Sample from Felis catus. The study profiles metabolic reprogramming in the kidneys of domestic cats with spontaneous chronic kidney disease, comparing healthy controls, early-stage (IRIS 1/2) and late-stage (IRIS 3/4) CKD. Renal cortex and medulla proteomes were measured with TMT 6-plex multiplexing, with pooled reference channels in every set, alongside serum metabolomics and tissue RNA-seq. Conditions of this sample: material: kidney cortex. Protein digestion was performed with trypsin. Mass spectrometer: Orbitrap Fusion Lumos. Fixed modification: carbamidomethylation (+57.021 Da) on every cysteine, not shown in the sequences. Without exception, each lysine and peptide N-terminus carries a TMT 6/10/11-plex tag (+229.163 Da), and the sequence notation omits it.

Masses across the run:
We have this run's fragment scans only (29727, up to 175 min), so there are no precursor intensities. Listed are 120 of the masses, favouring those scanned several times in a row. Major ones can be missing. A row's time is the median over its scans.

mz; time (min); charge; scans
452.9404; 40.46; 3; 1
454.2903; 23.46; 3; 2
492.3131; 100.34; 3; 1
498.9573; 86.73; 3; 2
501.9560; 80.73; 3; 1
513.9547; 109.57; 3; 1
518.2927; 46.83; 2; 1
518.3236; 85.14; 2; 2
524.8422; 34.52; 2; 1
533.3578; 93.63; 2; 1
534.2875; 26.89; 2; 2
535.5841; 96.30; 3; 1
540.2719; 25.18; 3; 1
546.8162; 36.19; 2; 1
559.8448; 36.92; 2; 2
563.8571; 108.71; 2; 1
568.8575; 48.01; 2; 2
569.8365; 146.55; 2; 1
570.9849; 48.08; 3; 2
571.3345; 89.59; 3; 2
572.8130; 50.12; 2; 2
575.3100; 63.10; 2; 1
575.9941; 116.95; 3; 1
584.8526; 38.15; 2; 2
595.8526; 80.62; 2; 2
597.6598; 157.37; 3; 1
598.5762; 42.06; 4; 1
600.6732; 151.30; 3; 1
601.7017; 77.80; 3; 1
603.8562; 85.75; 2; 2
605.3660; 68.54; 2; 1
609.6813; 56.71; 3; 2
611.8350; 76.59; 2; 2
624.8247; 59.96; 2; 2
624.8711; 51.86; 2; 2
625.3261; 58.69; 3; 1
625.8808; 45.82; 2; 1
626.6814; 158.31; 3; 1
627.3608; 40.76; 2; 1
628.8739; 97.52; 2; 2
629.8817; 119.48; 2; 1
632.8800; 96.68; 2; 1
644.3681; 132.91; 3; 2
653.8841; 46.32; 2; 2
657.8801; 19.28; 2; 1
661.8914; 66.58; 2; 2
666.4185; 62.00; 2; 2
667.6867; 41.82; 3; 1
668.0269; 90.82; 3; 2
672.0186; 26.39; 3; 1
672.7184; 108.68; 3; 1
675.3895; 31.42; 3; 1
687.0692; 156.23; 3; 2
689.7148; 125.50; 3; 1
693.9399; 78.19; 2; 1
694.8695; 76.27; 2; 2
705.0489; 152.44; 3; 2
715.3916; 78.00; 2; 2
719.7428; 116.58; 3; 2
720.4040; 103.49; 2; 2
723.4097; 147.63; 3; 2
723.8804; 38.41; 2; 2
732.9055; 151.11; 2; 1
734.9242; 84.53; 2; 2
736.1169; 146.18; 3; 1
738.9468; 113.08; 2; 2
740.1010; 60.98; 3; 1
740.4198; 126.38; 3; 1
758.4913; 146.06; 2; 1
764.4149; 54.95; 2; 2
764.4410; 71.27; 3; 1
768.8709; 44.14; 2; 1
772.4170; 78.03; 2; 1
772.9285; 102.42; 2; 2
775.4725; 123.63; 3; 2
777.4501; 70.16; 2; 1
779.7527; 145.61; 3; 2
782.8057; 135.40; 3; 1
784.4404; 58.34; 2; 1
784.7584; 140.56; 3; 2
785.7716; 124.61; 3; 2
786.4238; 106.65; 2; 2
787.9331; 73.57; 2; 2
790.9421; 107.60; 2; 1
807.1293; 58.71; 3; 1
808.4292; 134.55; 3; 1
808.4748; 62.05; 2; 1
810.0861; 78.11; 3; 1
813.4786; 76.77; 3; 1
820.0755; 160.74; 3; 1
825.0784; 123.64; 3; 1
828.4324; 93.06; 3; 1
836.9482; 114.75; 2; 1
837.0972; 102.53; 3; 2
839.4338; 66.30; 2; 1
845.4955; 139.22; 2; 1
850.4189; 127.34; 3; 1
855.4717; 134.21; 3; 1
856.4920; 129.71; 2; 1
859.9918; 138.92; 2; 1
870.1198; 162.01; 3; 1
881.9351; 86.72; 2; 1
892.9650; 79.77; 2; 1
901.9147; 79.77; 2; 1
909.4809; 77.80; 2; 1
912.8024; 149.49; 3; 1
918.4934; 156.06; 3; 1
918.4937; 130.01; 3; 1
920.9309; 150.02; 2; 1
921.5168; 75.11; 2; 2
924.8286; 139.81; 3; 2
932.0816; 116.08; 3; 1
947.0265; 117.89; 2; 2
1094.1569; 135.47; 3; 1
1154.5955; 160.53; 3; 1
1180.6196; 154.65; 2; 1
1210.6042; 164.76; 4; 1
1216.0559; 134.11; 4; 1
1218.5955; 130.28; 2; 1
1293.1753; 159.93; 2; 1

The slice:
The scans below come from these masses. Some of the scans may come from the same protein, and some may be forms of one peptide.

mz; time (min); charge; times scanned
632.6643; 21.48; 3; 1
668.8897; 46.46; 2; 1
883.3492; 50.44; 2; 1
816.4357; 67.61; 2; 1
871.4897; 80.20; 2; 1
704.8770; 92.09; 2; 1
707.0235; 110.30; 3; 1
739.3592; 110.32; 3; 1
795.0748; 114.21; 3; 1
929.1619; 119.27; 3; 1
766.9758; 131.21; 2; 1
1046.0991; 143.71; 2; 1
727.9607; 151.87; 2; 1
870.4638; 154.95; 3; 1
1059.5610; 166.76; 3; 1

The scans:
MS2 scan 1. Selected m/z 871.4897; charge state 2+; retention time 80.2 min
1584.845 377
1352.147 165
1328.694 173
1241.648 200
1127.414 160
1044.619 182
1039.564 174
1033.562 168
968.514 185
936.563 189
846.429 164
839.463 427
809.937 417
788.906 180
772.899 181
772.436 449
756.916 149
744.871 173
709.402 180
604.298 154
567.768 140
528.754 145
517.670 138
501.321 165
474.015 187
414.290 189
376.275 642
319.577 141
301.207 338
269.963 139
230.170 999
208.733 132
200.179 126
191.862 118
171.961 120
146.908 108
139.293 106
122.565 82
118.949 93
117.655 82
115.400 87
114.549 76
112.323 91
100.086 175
Ions assigned: 376.275 y1, 709.402 y4, 968.514 y7, 1039.564 y8, 1241.648 y10, 1328.694 y11, 301.207 b1, 414.290 b2, 501.321 b3, 1033.562 b9, 230.170 cleaved tag
Peptide candidates:
  ALSTTASTAAFDK (prob. 0.99)
From: Tr-type G domain-containing protein (EEFSEC, A0ABI7X3Y1)

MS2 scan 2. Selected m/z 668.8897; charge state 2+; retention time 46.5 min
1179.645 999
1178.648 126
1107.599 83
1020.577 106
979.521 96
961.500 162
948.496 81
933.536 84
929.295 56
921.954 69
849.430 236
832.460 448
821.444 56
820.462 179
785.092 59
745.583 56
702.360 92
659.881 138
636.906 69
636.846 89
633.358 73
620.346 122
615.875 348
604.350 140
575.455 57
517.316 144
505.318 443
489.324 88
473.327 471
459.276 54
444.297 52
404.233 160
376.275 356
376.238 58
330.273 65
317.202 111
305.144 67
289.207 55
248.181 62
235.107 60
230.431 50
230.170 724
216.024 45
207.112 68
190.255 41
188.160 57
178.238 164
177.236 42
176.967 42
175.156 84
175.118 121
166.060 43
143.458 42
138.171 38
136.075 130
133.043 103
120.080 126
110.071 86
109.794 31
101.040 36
Ions assigned: 376.275 y1, 505.318 y2, 820.462 y5, 933.536 y6, 1020.577 y7, 317.202 b1, 404.233 b2, 517.316 b3, 832.460 b6, 961.500 b7, 289.207 a1, 376.238 a2, 489.324 a3, 659.881 parent-H2O²⁺, 230.170 cleaved tag
Peptide candidates:
  SSLDISEK (prob. 0.90)
From: Zinc finger and BTB domain containing 8A (ZBTB8A, A0ABI8AMK7)

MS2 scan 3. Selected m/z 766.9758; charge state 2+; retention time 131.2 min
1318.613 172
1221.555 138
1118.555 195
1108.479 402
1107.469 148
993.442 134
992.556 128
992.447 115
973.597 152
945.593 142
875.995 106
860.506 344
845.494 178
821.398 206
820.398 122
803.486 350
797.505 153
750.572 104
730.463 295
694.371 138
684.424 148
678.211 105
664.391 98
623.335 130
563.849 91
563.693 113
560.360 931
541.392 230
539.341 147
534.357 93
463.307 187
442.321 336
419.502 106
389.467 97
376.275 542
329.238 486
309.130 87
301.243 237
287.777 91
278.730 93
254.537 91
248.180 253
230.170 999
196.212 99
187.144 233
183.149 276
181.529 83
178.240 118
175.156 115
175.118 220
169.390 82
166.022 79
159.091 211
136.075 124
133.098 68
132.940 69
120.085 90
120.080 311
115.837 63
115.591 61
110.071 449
Ions assigned: 376.275 y1, 463.307 y2, 560.360 y3, 730.463 y5, 845.494 y6, 992.556 y7, 329.238 b1, 442.321 b2, 541.392 b3, 803.486 b5, 860.506 b6, 973.597 b7, 301.243 a1, 945.593 a7, 120.080 imm F, 230.170 cleaved tag
Peptide candidates:
  VIVFDGIPSK (prob. 0.99)
From: ATP binding cassette subfamily E member 1 (PSMC3, A0ABI7VRY4)

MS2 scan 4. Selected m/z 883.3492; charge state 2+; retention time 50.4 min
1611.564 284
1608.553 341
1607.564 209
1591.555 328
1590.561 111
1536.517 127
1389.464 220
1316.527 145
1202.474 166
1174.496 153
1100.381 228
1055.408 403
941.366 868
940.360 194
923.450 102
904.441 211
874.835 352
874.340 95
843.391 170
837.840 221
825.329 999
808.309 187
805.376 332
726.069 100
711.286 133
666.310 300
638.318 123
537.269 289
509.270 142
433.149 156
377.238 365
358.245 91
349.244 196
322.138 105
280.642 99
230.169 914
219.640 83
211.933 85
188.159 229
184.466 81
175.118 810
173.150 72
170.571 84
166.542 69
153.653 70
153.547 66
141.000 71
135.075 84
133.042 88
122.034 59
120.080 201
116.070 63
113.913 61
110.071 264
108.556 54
Ions assigned: 175.118 y1, 711.286 y5, 825.329 y6, 940.360 y7, 1100.381 y8, 1389.464 y10, 377.238 b1, 537.269 b2, 666.310 b3, 941.366 b5, 1055.408 b6, 1202.474 b7, 1316.527 b8, 433.149 y3-NH3, 808.309 y6-NH3, 349.244 a1, 509.270 a2, 638.318 a3, 874.340 parent-H2O²⁺, 874.835 parent-NH3²⁺, 120.080 imm F, 133.042 imm C(cam), 230.169 cleaved tag
Peptide candidates:
  FCECDNFNCDR (prob. 0.99)
From: Integrin beta-1 (ITGB1, P53713)

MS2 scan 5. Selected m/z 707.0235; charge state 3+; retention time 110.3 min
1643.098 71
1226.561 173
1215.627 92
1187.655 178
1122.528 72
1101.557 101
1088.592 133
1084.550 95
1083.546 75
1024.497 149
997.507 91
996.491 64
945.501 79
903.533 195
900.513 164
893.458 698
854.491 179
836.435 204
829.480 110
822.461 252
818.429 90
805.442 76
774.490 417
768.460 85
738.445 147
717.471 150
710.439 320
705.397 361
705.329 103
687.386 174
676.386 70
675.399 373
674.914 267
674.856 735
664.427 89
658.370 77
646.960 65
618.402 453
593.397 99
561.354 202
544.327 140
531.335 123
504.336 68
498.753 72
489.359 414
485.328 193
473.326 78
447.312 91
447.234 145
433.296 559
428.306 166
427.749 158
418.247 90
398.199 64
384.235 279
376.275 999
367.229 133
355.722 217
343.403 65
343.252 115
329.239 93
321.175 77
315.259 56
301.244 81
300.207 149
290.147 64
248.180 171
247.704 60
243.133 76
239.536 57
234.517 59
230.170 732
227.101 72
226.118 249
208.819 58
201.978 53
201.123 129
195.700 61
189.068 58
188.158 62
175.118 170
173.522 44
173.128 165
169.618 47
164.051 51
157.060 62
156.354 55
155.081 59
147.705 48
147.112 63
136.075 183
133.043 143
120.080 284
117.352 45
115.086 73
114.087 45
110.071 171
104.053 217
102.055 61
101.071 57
Ions assigned: 376.275 y1, 433.296 y2, 561.354 y3, 675.399 y4, 822.461 y5, 418.247 b2, 531.335 b3, 705.397 b5, 836.435 b6, 893.458 b7, 1024.497 b8, 1226.561 b10, 544.327 y3-NH3, 658.370 y4-NH3, 805.442 y5-NH3, 687.386 b5-H2O, 818.429 b6-H2O, 101.071 imm Q, 104.053 imm M, 120.080 imm F, 230.170 cleaved tag
Peptide candidates:
  STLSSMGMSDAFNQGK (prob. 0.99)
From: Serpin B10 (SERPINB10, A0ABI7X796)

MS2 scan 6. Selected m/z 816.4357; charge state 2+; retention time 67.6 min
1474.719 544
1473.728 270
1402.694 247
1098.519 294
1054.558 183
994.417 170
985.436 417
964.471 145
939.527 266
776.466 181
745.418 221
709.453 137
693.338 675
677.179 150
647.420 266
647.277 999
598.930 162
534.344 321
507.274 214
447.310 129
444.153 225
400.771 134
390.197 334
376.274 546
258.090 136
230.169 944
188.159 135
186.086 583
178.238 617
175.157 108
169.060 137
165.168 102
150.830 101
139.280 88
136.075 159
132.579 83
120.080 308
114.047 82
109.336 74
Ions assigned: 376.274 y1, 447.310 y2, 534.344 y3, 647.420 y4, 776.466 y5, 939.527 y6, 1054.558 y7, 507.274 b2, 693.338 b4, 985.436 b6, 1098.519 b7, 136.075 imm Y, 230.169 cleaved tag
Peptide candidates:
  YNADYELSAK (prob. 0.99)
From: Metaxin (MTX3, A0ABI7YRI6)

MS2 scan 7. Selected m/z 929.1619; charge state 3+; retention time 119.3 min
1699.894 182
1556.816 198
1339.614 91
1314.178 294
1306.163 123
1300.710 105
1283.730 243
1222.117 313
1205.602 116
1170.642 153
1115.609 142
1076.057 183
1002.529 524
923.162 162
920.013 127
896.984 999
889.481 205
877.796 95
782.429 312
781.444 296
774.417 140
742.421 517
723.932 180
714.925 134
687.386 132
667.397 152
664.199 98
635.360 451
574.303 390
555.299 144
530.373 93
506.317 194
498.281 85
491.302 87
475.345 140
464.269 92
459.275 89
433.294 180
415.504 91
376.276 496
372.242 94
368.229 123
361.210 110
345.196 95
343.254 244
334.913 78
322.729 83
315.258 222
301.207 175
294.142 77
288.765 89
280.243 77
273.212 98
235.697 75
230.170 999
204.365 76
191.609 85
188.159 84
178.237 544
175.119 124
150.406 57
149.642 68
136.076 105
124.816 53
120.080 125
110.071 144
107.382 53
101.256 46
Ions assigned: 376.276 y1, 475.345 y2, 723.932 y8²⁺, 781.444 y9²⁺, 889.481 y11²⁺, 1002.529 y13²⁺, 1076.057 y14²⁺, 1222.117 y16²⁺, 343.254 b1, 506.317 b2, 635.360 b3, 782.429 b4, 1339.614 b9, 1205.602 b16²⁺, 714.925 y8-H2O²⁺, 315.258 a1, 923.162 parent-H2O³⁺, 120.080 imm F, 136.076 imm Y, 230.170 cleaved tag
Peptide candidates:
  IYEFPETDDEEENKLVK (prob. 0.99)
From: Septin (SEPTIN7, A0ABI7WKN7)

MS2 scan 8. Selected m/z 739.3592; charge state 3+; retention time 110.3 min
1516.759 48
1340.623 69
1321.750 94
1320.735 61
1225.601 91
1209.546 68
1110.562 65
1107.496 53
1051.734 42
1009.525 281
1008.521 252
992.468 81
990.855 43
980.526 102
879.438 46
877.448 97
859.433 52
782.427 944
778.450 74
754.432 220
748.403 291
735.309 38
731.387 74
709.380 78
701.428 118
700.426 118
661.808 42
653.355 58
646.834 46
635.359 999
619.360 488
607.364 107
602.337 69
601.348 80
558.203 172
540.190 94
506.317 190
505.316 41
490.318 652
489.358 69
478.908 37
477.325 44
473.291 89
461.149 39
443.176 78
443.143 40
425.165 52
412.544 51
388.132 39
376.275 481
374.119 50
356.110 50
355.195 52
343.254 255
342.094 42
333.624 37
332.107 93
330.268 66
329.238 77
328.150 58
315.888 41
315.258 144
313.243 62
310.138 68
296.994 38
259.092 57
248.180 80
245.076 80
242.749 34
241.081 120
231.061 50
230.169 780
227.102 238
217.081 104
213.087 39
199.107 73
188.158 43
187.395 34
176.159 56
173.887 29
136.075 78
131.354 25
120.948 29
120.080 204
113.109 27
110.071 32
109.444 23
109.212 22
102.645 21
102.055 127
Against scan 7, the neutral mass is about 569.41 Da lighter. Shared peaks include that scan's b1, b2, b3, b4 and y1.
Ions assigned: 376.275 y1, 490.318 y2, 619.360 y3, 748.403 y4, 877.448 y5, 992.468 y6, 1107.496 y7, 343.254 b1, 506.317 b2, 635.359 b3, 782.427 b4, 1008.521 b6, 473.291 y2-NH3, 601.348 y3-H2O, 602.337 y3-NH3, 859.433 y5-H2O, 315.258 a1, 607.364 a3, 754.432 a4, 980.526 a6, 199.107 int(PE-CO), 217.081 int(TD), 227.102 int(PE), 231.061 int(DD), 241.081 int(EE-H2O), 245.076 int(DE), 259.092 int(EE), 310.138 int(PET-H2O), 328.150 int(PET), 332.107 int(TDD), 356.110 int(DEE-H2O), 374.119 int(DEE), 388.132 int(EEE), 443.176 int(PETD), 461.149 int(ETDD), 558.203 int(PETDD), 102.055 imm E, 120.080 imm F, 136.075 imm Y, 230.169 cleaved tag, 1009.525 b6+i
Peptide candidates:
  IYEFPETDDEEENK (prob. 0.99)
From: Septin (SEPTIN7, A0ABI7WKN7)

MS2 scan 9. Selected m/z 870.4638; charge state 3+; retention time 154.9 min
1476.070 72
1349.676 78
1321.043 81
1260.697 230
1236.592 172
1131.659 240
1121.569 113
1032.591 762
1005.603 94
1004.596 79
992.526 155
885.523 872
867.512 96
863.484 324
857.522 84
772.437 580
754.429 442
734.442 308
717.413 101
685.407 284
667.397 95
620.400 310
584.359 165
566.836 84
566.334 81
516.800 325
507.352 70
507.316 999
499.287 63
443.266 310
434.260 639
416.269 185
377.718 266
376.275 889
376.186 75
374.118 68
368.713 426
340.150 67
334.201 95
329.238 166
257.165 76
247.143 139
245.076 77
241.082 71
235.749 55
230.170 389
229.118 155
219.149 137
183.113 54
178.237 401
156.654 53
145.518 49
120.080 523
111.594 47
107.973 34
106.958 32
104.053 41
Ions assigned: 376.275 y1, 507.316 y2, 620.400 y3, 734.442 y4, 863.484 y5, 992.526 y6, 1121.569 y7, 1236.592 y8, 1349.676 y9, 329.238 b1, 416.269 b2, 584.359 b4, 685.407 b5, 772.437 b6, 885.523 b7, 1032.591 b8, 1131.659 b9, 1260.697 b10, 717.413 y4-NH3, 667.397 b5-H2O, 754.429 b6-H2O, 867.512 b7-H2O, 857.522 a7, 1004.596 a8, 219.149 int(FV-CO), 229.118 int(VE), 245.076 int(DE), 247.143 int(FV), 374.118 int(DEE), 376.186 int(FVE), 104.053 imm M, 120.080 imm F, 230.170 cleaved tag, 1005.603 a8+i
Peptide candidates:
  VSPATSLFVELDEEENLMK (prob. 0.99)
From: Bcl-2 Bcl-2 homology region 1-3 domain-containing protein (BCL2L13, A0ABI7YY40)

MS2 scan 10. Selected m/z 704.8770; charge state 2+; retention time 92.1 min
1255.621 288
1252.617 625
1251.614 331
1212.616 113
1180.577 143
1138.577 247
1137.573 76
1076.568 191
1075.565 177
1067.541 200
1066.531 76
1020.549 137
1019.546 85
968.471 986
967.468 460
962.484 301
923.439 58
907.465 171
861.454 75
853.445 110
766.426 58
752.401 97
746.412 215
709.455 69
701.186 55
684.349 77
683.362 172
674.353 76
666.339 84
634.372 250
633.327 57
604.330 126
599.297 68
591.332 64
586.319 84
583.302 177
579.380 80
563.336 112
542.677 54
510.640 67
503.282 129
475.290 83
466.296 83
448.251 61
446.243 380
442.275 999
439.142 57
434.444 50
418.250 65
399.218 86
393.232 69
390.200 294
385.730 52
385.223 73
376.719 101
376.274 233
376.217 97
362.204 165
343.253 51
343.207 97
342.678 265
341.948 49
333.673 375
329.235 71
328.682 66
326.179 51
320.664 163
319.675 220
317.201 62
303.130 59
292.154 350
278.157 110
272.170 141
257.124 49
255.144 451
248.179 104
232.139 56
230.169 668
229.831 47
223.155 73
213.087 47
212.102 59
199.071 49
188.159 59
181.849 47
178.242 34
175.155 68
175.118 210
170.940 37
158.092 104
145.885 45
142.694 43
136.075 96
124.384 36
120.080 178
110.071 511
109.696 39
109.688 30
Ions assigned: 175.118 y1, 272.170 y2, 343.207 y3, 442.275 y4, 1019.546 y9, 390.200 b1, 503.282 b2, 604.330 b3, 967.468 b6, 1066.531 b7, 1137.573 b8, 158.092 y1-NH3, 255.144 y2-NH3, 326.179 y3-NH3, 586.319 b3-H2O, 362.204 a1, 475.290 a2, 120.080 imm F, 230.169 cleaved tag
Peptide candidates:
  CLTFTDVAPR (prob. 0.99)
From: Amine oxidase (AOC1, A0ABI7XRB1)

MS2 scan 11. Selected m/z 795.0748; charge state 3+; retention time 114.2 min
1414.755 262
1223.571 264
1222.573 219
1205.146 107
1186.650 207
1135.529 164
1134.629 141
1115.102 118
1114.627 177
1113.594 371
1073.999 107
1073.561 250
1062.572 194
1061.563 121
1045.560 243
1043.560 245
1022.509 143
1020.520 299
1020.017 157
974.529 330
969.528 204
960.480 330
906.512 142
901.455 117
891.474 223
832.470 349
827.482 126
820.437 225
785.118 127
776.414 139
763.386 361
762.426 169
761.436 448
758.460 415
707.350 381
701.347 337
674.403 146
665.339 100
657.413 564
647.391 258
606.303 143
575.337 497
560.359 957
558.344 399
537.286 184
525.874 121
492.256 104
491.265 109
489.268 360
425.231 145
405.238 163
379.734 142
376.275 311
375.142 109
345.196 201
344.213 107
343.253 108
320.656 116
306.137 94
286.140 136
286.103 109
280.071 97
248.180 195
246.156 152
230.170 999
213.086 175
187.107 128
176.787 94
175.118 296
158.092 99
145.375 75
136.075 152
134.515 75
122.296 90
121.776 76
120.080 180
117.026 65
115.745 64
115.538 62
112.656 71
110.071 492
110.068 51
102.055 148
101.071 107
Ions assigned: 175.118 y1, 246.156 y2, 606.303 y5, 707.350 y6, 820.437 y7, 891.474 y8, 1020.520 y9, 1135.529 y10, 1222.573 y11, 343.253 b1, 558.344 b4, 657.413 b5, 758.460 b6, 974.529 b8, 1061.563 b9, 158.092 y1-NH3, 827.482 b7-H2O, 1043.560 b9-H2O, 101.071 imm Q, 102.055 imm E, 230.170 cleaved tag, 1062.572 b9+i, 1223.571 y11+i
Peptide candidates:
  LSGAVTSESVSDEAITQTMAR at M+1 (prob. 0.99)
From: Threonine synthase-like 2 (THNSL2, A0ABI7W0C8)

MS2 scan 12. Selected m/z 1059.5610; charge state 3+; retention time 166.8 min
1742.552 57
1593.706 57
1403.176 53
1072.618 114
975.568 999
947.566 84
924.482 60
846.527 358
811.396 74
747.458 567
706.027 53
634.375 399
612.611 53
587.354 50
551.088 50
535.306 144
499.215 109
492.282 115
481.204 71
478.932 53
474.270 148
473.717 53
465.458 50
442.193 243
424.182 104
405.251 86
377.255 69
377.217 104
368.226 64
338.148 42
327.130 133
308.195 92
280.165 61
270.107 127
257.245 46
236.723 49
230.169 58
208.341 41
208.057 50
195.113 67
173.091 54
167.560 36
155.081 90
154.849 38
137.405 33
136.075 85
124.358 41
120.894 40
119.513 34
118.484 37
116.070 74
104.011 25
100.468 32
Ions assigned: 116.070 y1, 173.091 y2, 442.193 y5, 499.215 y6, 535.306 b3, 634.375 b4, 747.458 b5, 846.527 b6, 975.568 b7, 1072.618 b8, 155.081 y2-H2O, 270.107 y3-H2O, 327.130 y4-H2O, 424.182 y5-H2O, 481.204 y6-H2O, 195.113 int(PP), 308.195 int(PPL), 405.251 int(PPPL), 492.282 int(PPPLS), 230.169 cleaved tag
Peptide candidates:
  FSAVLVEPPPLSLPGAGLSAQELSSGPGDGP at M+1 (prob. 0.90)
From: Tripartite motif containing 28 (TRIM28, A0ABI8APN6)

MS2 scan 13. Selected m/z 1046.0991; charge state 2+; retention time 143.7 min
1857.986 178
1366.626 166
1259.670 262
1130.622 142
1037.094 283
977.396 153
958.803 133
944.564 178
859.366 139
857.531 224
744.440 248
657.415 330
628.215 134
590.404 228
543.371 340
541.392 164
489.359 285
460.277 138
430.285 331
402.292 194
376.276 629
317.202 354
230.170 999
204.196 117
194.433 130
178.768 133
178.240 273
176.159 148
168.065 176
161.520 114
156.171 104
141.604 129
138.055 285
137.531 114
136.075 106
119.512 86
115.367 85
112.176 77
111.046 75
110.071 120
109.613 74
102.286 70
Ions assigned: 376.276 y1, 489.359 y2, 590.404 y3, 317.202 b1, 430.285 b2, 543.371 b3, 657.415 b4, 744.440 b5, 857.531 b6, 944.564 b7, 1130.622 b9, 1259.670 b10, 402.292 a2, 1037.094 parent-H2O²⁺, 230.170 cleaved tag
Peptide candidates:
  SILNSLSGEELETLK (prob. 0.99)
From: Family with sequence similarity 114 member A2 (FAM114A2, A0ABI7X1I5)

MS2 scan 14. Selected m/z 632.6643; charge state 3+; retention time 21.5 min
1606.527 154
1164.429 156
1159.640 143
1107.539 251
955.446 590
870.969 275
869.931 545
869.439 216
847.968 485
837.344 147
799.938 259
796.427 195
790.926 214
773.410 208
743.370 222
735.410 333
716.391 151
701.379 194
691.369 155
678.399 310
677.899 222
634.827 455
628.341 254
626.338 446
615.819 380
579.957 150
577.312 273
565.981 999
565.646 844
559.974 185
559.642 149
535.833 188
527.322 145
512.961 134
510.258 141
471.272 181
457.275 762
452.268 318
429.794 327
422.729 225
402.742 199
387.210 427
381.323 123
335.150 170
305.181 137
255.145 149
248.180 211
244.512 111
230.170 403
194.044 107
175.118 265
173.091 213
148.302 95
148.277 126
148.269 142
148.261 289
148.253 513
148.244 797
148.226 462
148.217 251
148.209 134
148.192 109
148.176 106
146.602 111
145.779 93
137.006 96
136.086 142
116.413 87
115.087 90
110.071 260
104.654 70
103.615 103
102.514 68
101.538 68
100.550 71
Ions assigned: 175.118 y1, 628.341 y5, 743.370 y6, 955.446 y8, 402.742 b3²⁺, 471.272 b4²⁺, 577.312 b6²⁺, 634.827 b7²⁺, 691.369 b8²⁺, 255.145 y2-NH3, 110.071 imm H, 230.170 cleaved tag
Peptide candidates:
  KGCHPDDIENPR (prob. 0.99)
From: Integrin beta-1 (ITGB1, P53713)

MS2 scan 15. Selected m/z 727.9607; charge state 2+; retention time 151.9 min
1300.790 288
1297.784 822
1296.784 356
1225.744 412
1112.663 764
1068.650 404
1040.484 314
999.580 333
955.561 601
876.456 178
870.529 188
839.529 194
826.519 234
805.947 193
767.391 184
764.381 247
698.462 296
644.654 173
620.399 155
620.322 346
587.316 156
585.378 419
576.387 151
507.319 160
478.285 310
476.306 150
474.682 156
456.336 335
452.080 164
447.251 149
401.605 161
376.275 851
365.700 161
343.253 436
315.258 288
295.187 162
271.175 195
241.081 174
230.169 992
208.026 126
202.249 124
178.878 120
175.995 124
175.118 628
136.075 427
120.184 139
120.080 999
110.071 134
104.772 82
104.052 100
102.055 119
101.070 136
Ions assigned: 175.118 y1, 870.529 y7, 999.580 y8, 1112.663 y9, 343.253 b1, 456.336 b2, 585.378 b3, 698.462 b4, 826.519 b5, 955.561 b6, 1068.650 b7, 271.175 y2-NH3, 315.258 a1, 101.070 imm Q, 102.055 imm E, 230.169 cleaved tag
Peptide candidates:
  LLELQELVLR (prob. 0.99)
From: Golgin subfamily A conserved domain-containing protein (A0ABI8ADE8)

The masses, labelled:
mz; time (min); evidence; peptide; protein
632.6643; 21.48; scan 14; KGCHPDDIENPR; ITGB1
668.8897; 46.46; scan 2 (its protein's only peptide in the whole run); SSLDISEK; ZBTB8A (rests on one peptide)
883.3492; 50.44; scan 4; FCECDNFNCDR; ITGB1
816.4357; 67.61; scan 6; YNADYELSAK; MTX3
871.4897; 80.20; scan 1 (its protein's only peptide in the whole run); ALSTTASTAAFDK; EEFSEC (rests on one peptide)
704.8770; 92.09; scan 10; CLTFTDVAPR; AOC1
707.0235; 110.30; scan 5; STLSSMGMSDAFNQGK; SERPINB10
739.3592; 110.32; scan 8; IYEFPETDDEEENK; SEPTIN7
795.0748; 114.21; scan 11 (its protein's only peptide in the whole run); LSGAVTSESVSDEAITQTMAR at M+1; THNSL2 (rests on one peptide)
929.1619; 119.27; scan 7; IYEFPETDDEEENKLVK; SEPTIN7
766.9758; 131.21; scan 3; VIVFDGIPSK; PSMC3
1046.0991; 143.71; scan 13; SILNSLSGEELETLK; FAM114A2
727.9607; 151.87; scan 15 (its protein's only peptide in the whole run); LLELQELVLR; Golgin subfamily A conserved domain-containing protein (A0ABI8ADE8) (rests on one peptide)
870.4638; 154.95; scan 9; VSPATSLFVELDEEENLMK; BCL2L13
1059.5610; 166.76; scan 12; FSAVLVEPPPLSLPGAGLSAQELSSGPGDGP at M+1; TRIM28

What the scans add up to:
- Scans 4 and 14: 2 peptides of Integrin beta-1 (ITGB1, P53713). These scans cover residues 73-84 and 552-562 of its 798 residues.
- Scans 7 and 8: 2 peptides of Septin (SEPTIN7, A0ABI7WKN7). These scans cover residues 222-238 of its 444 residues.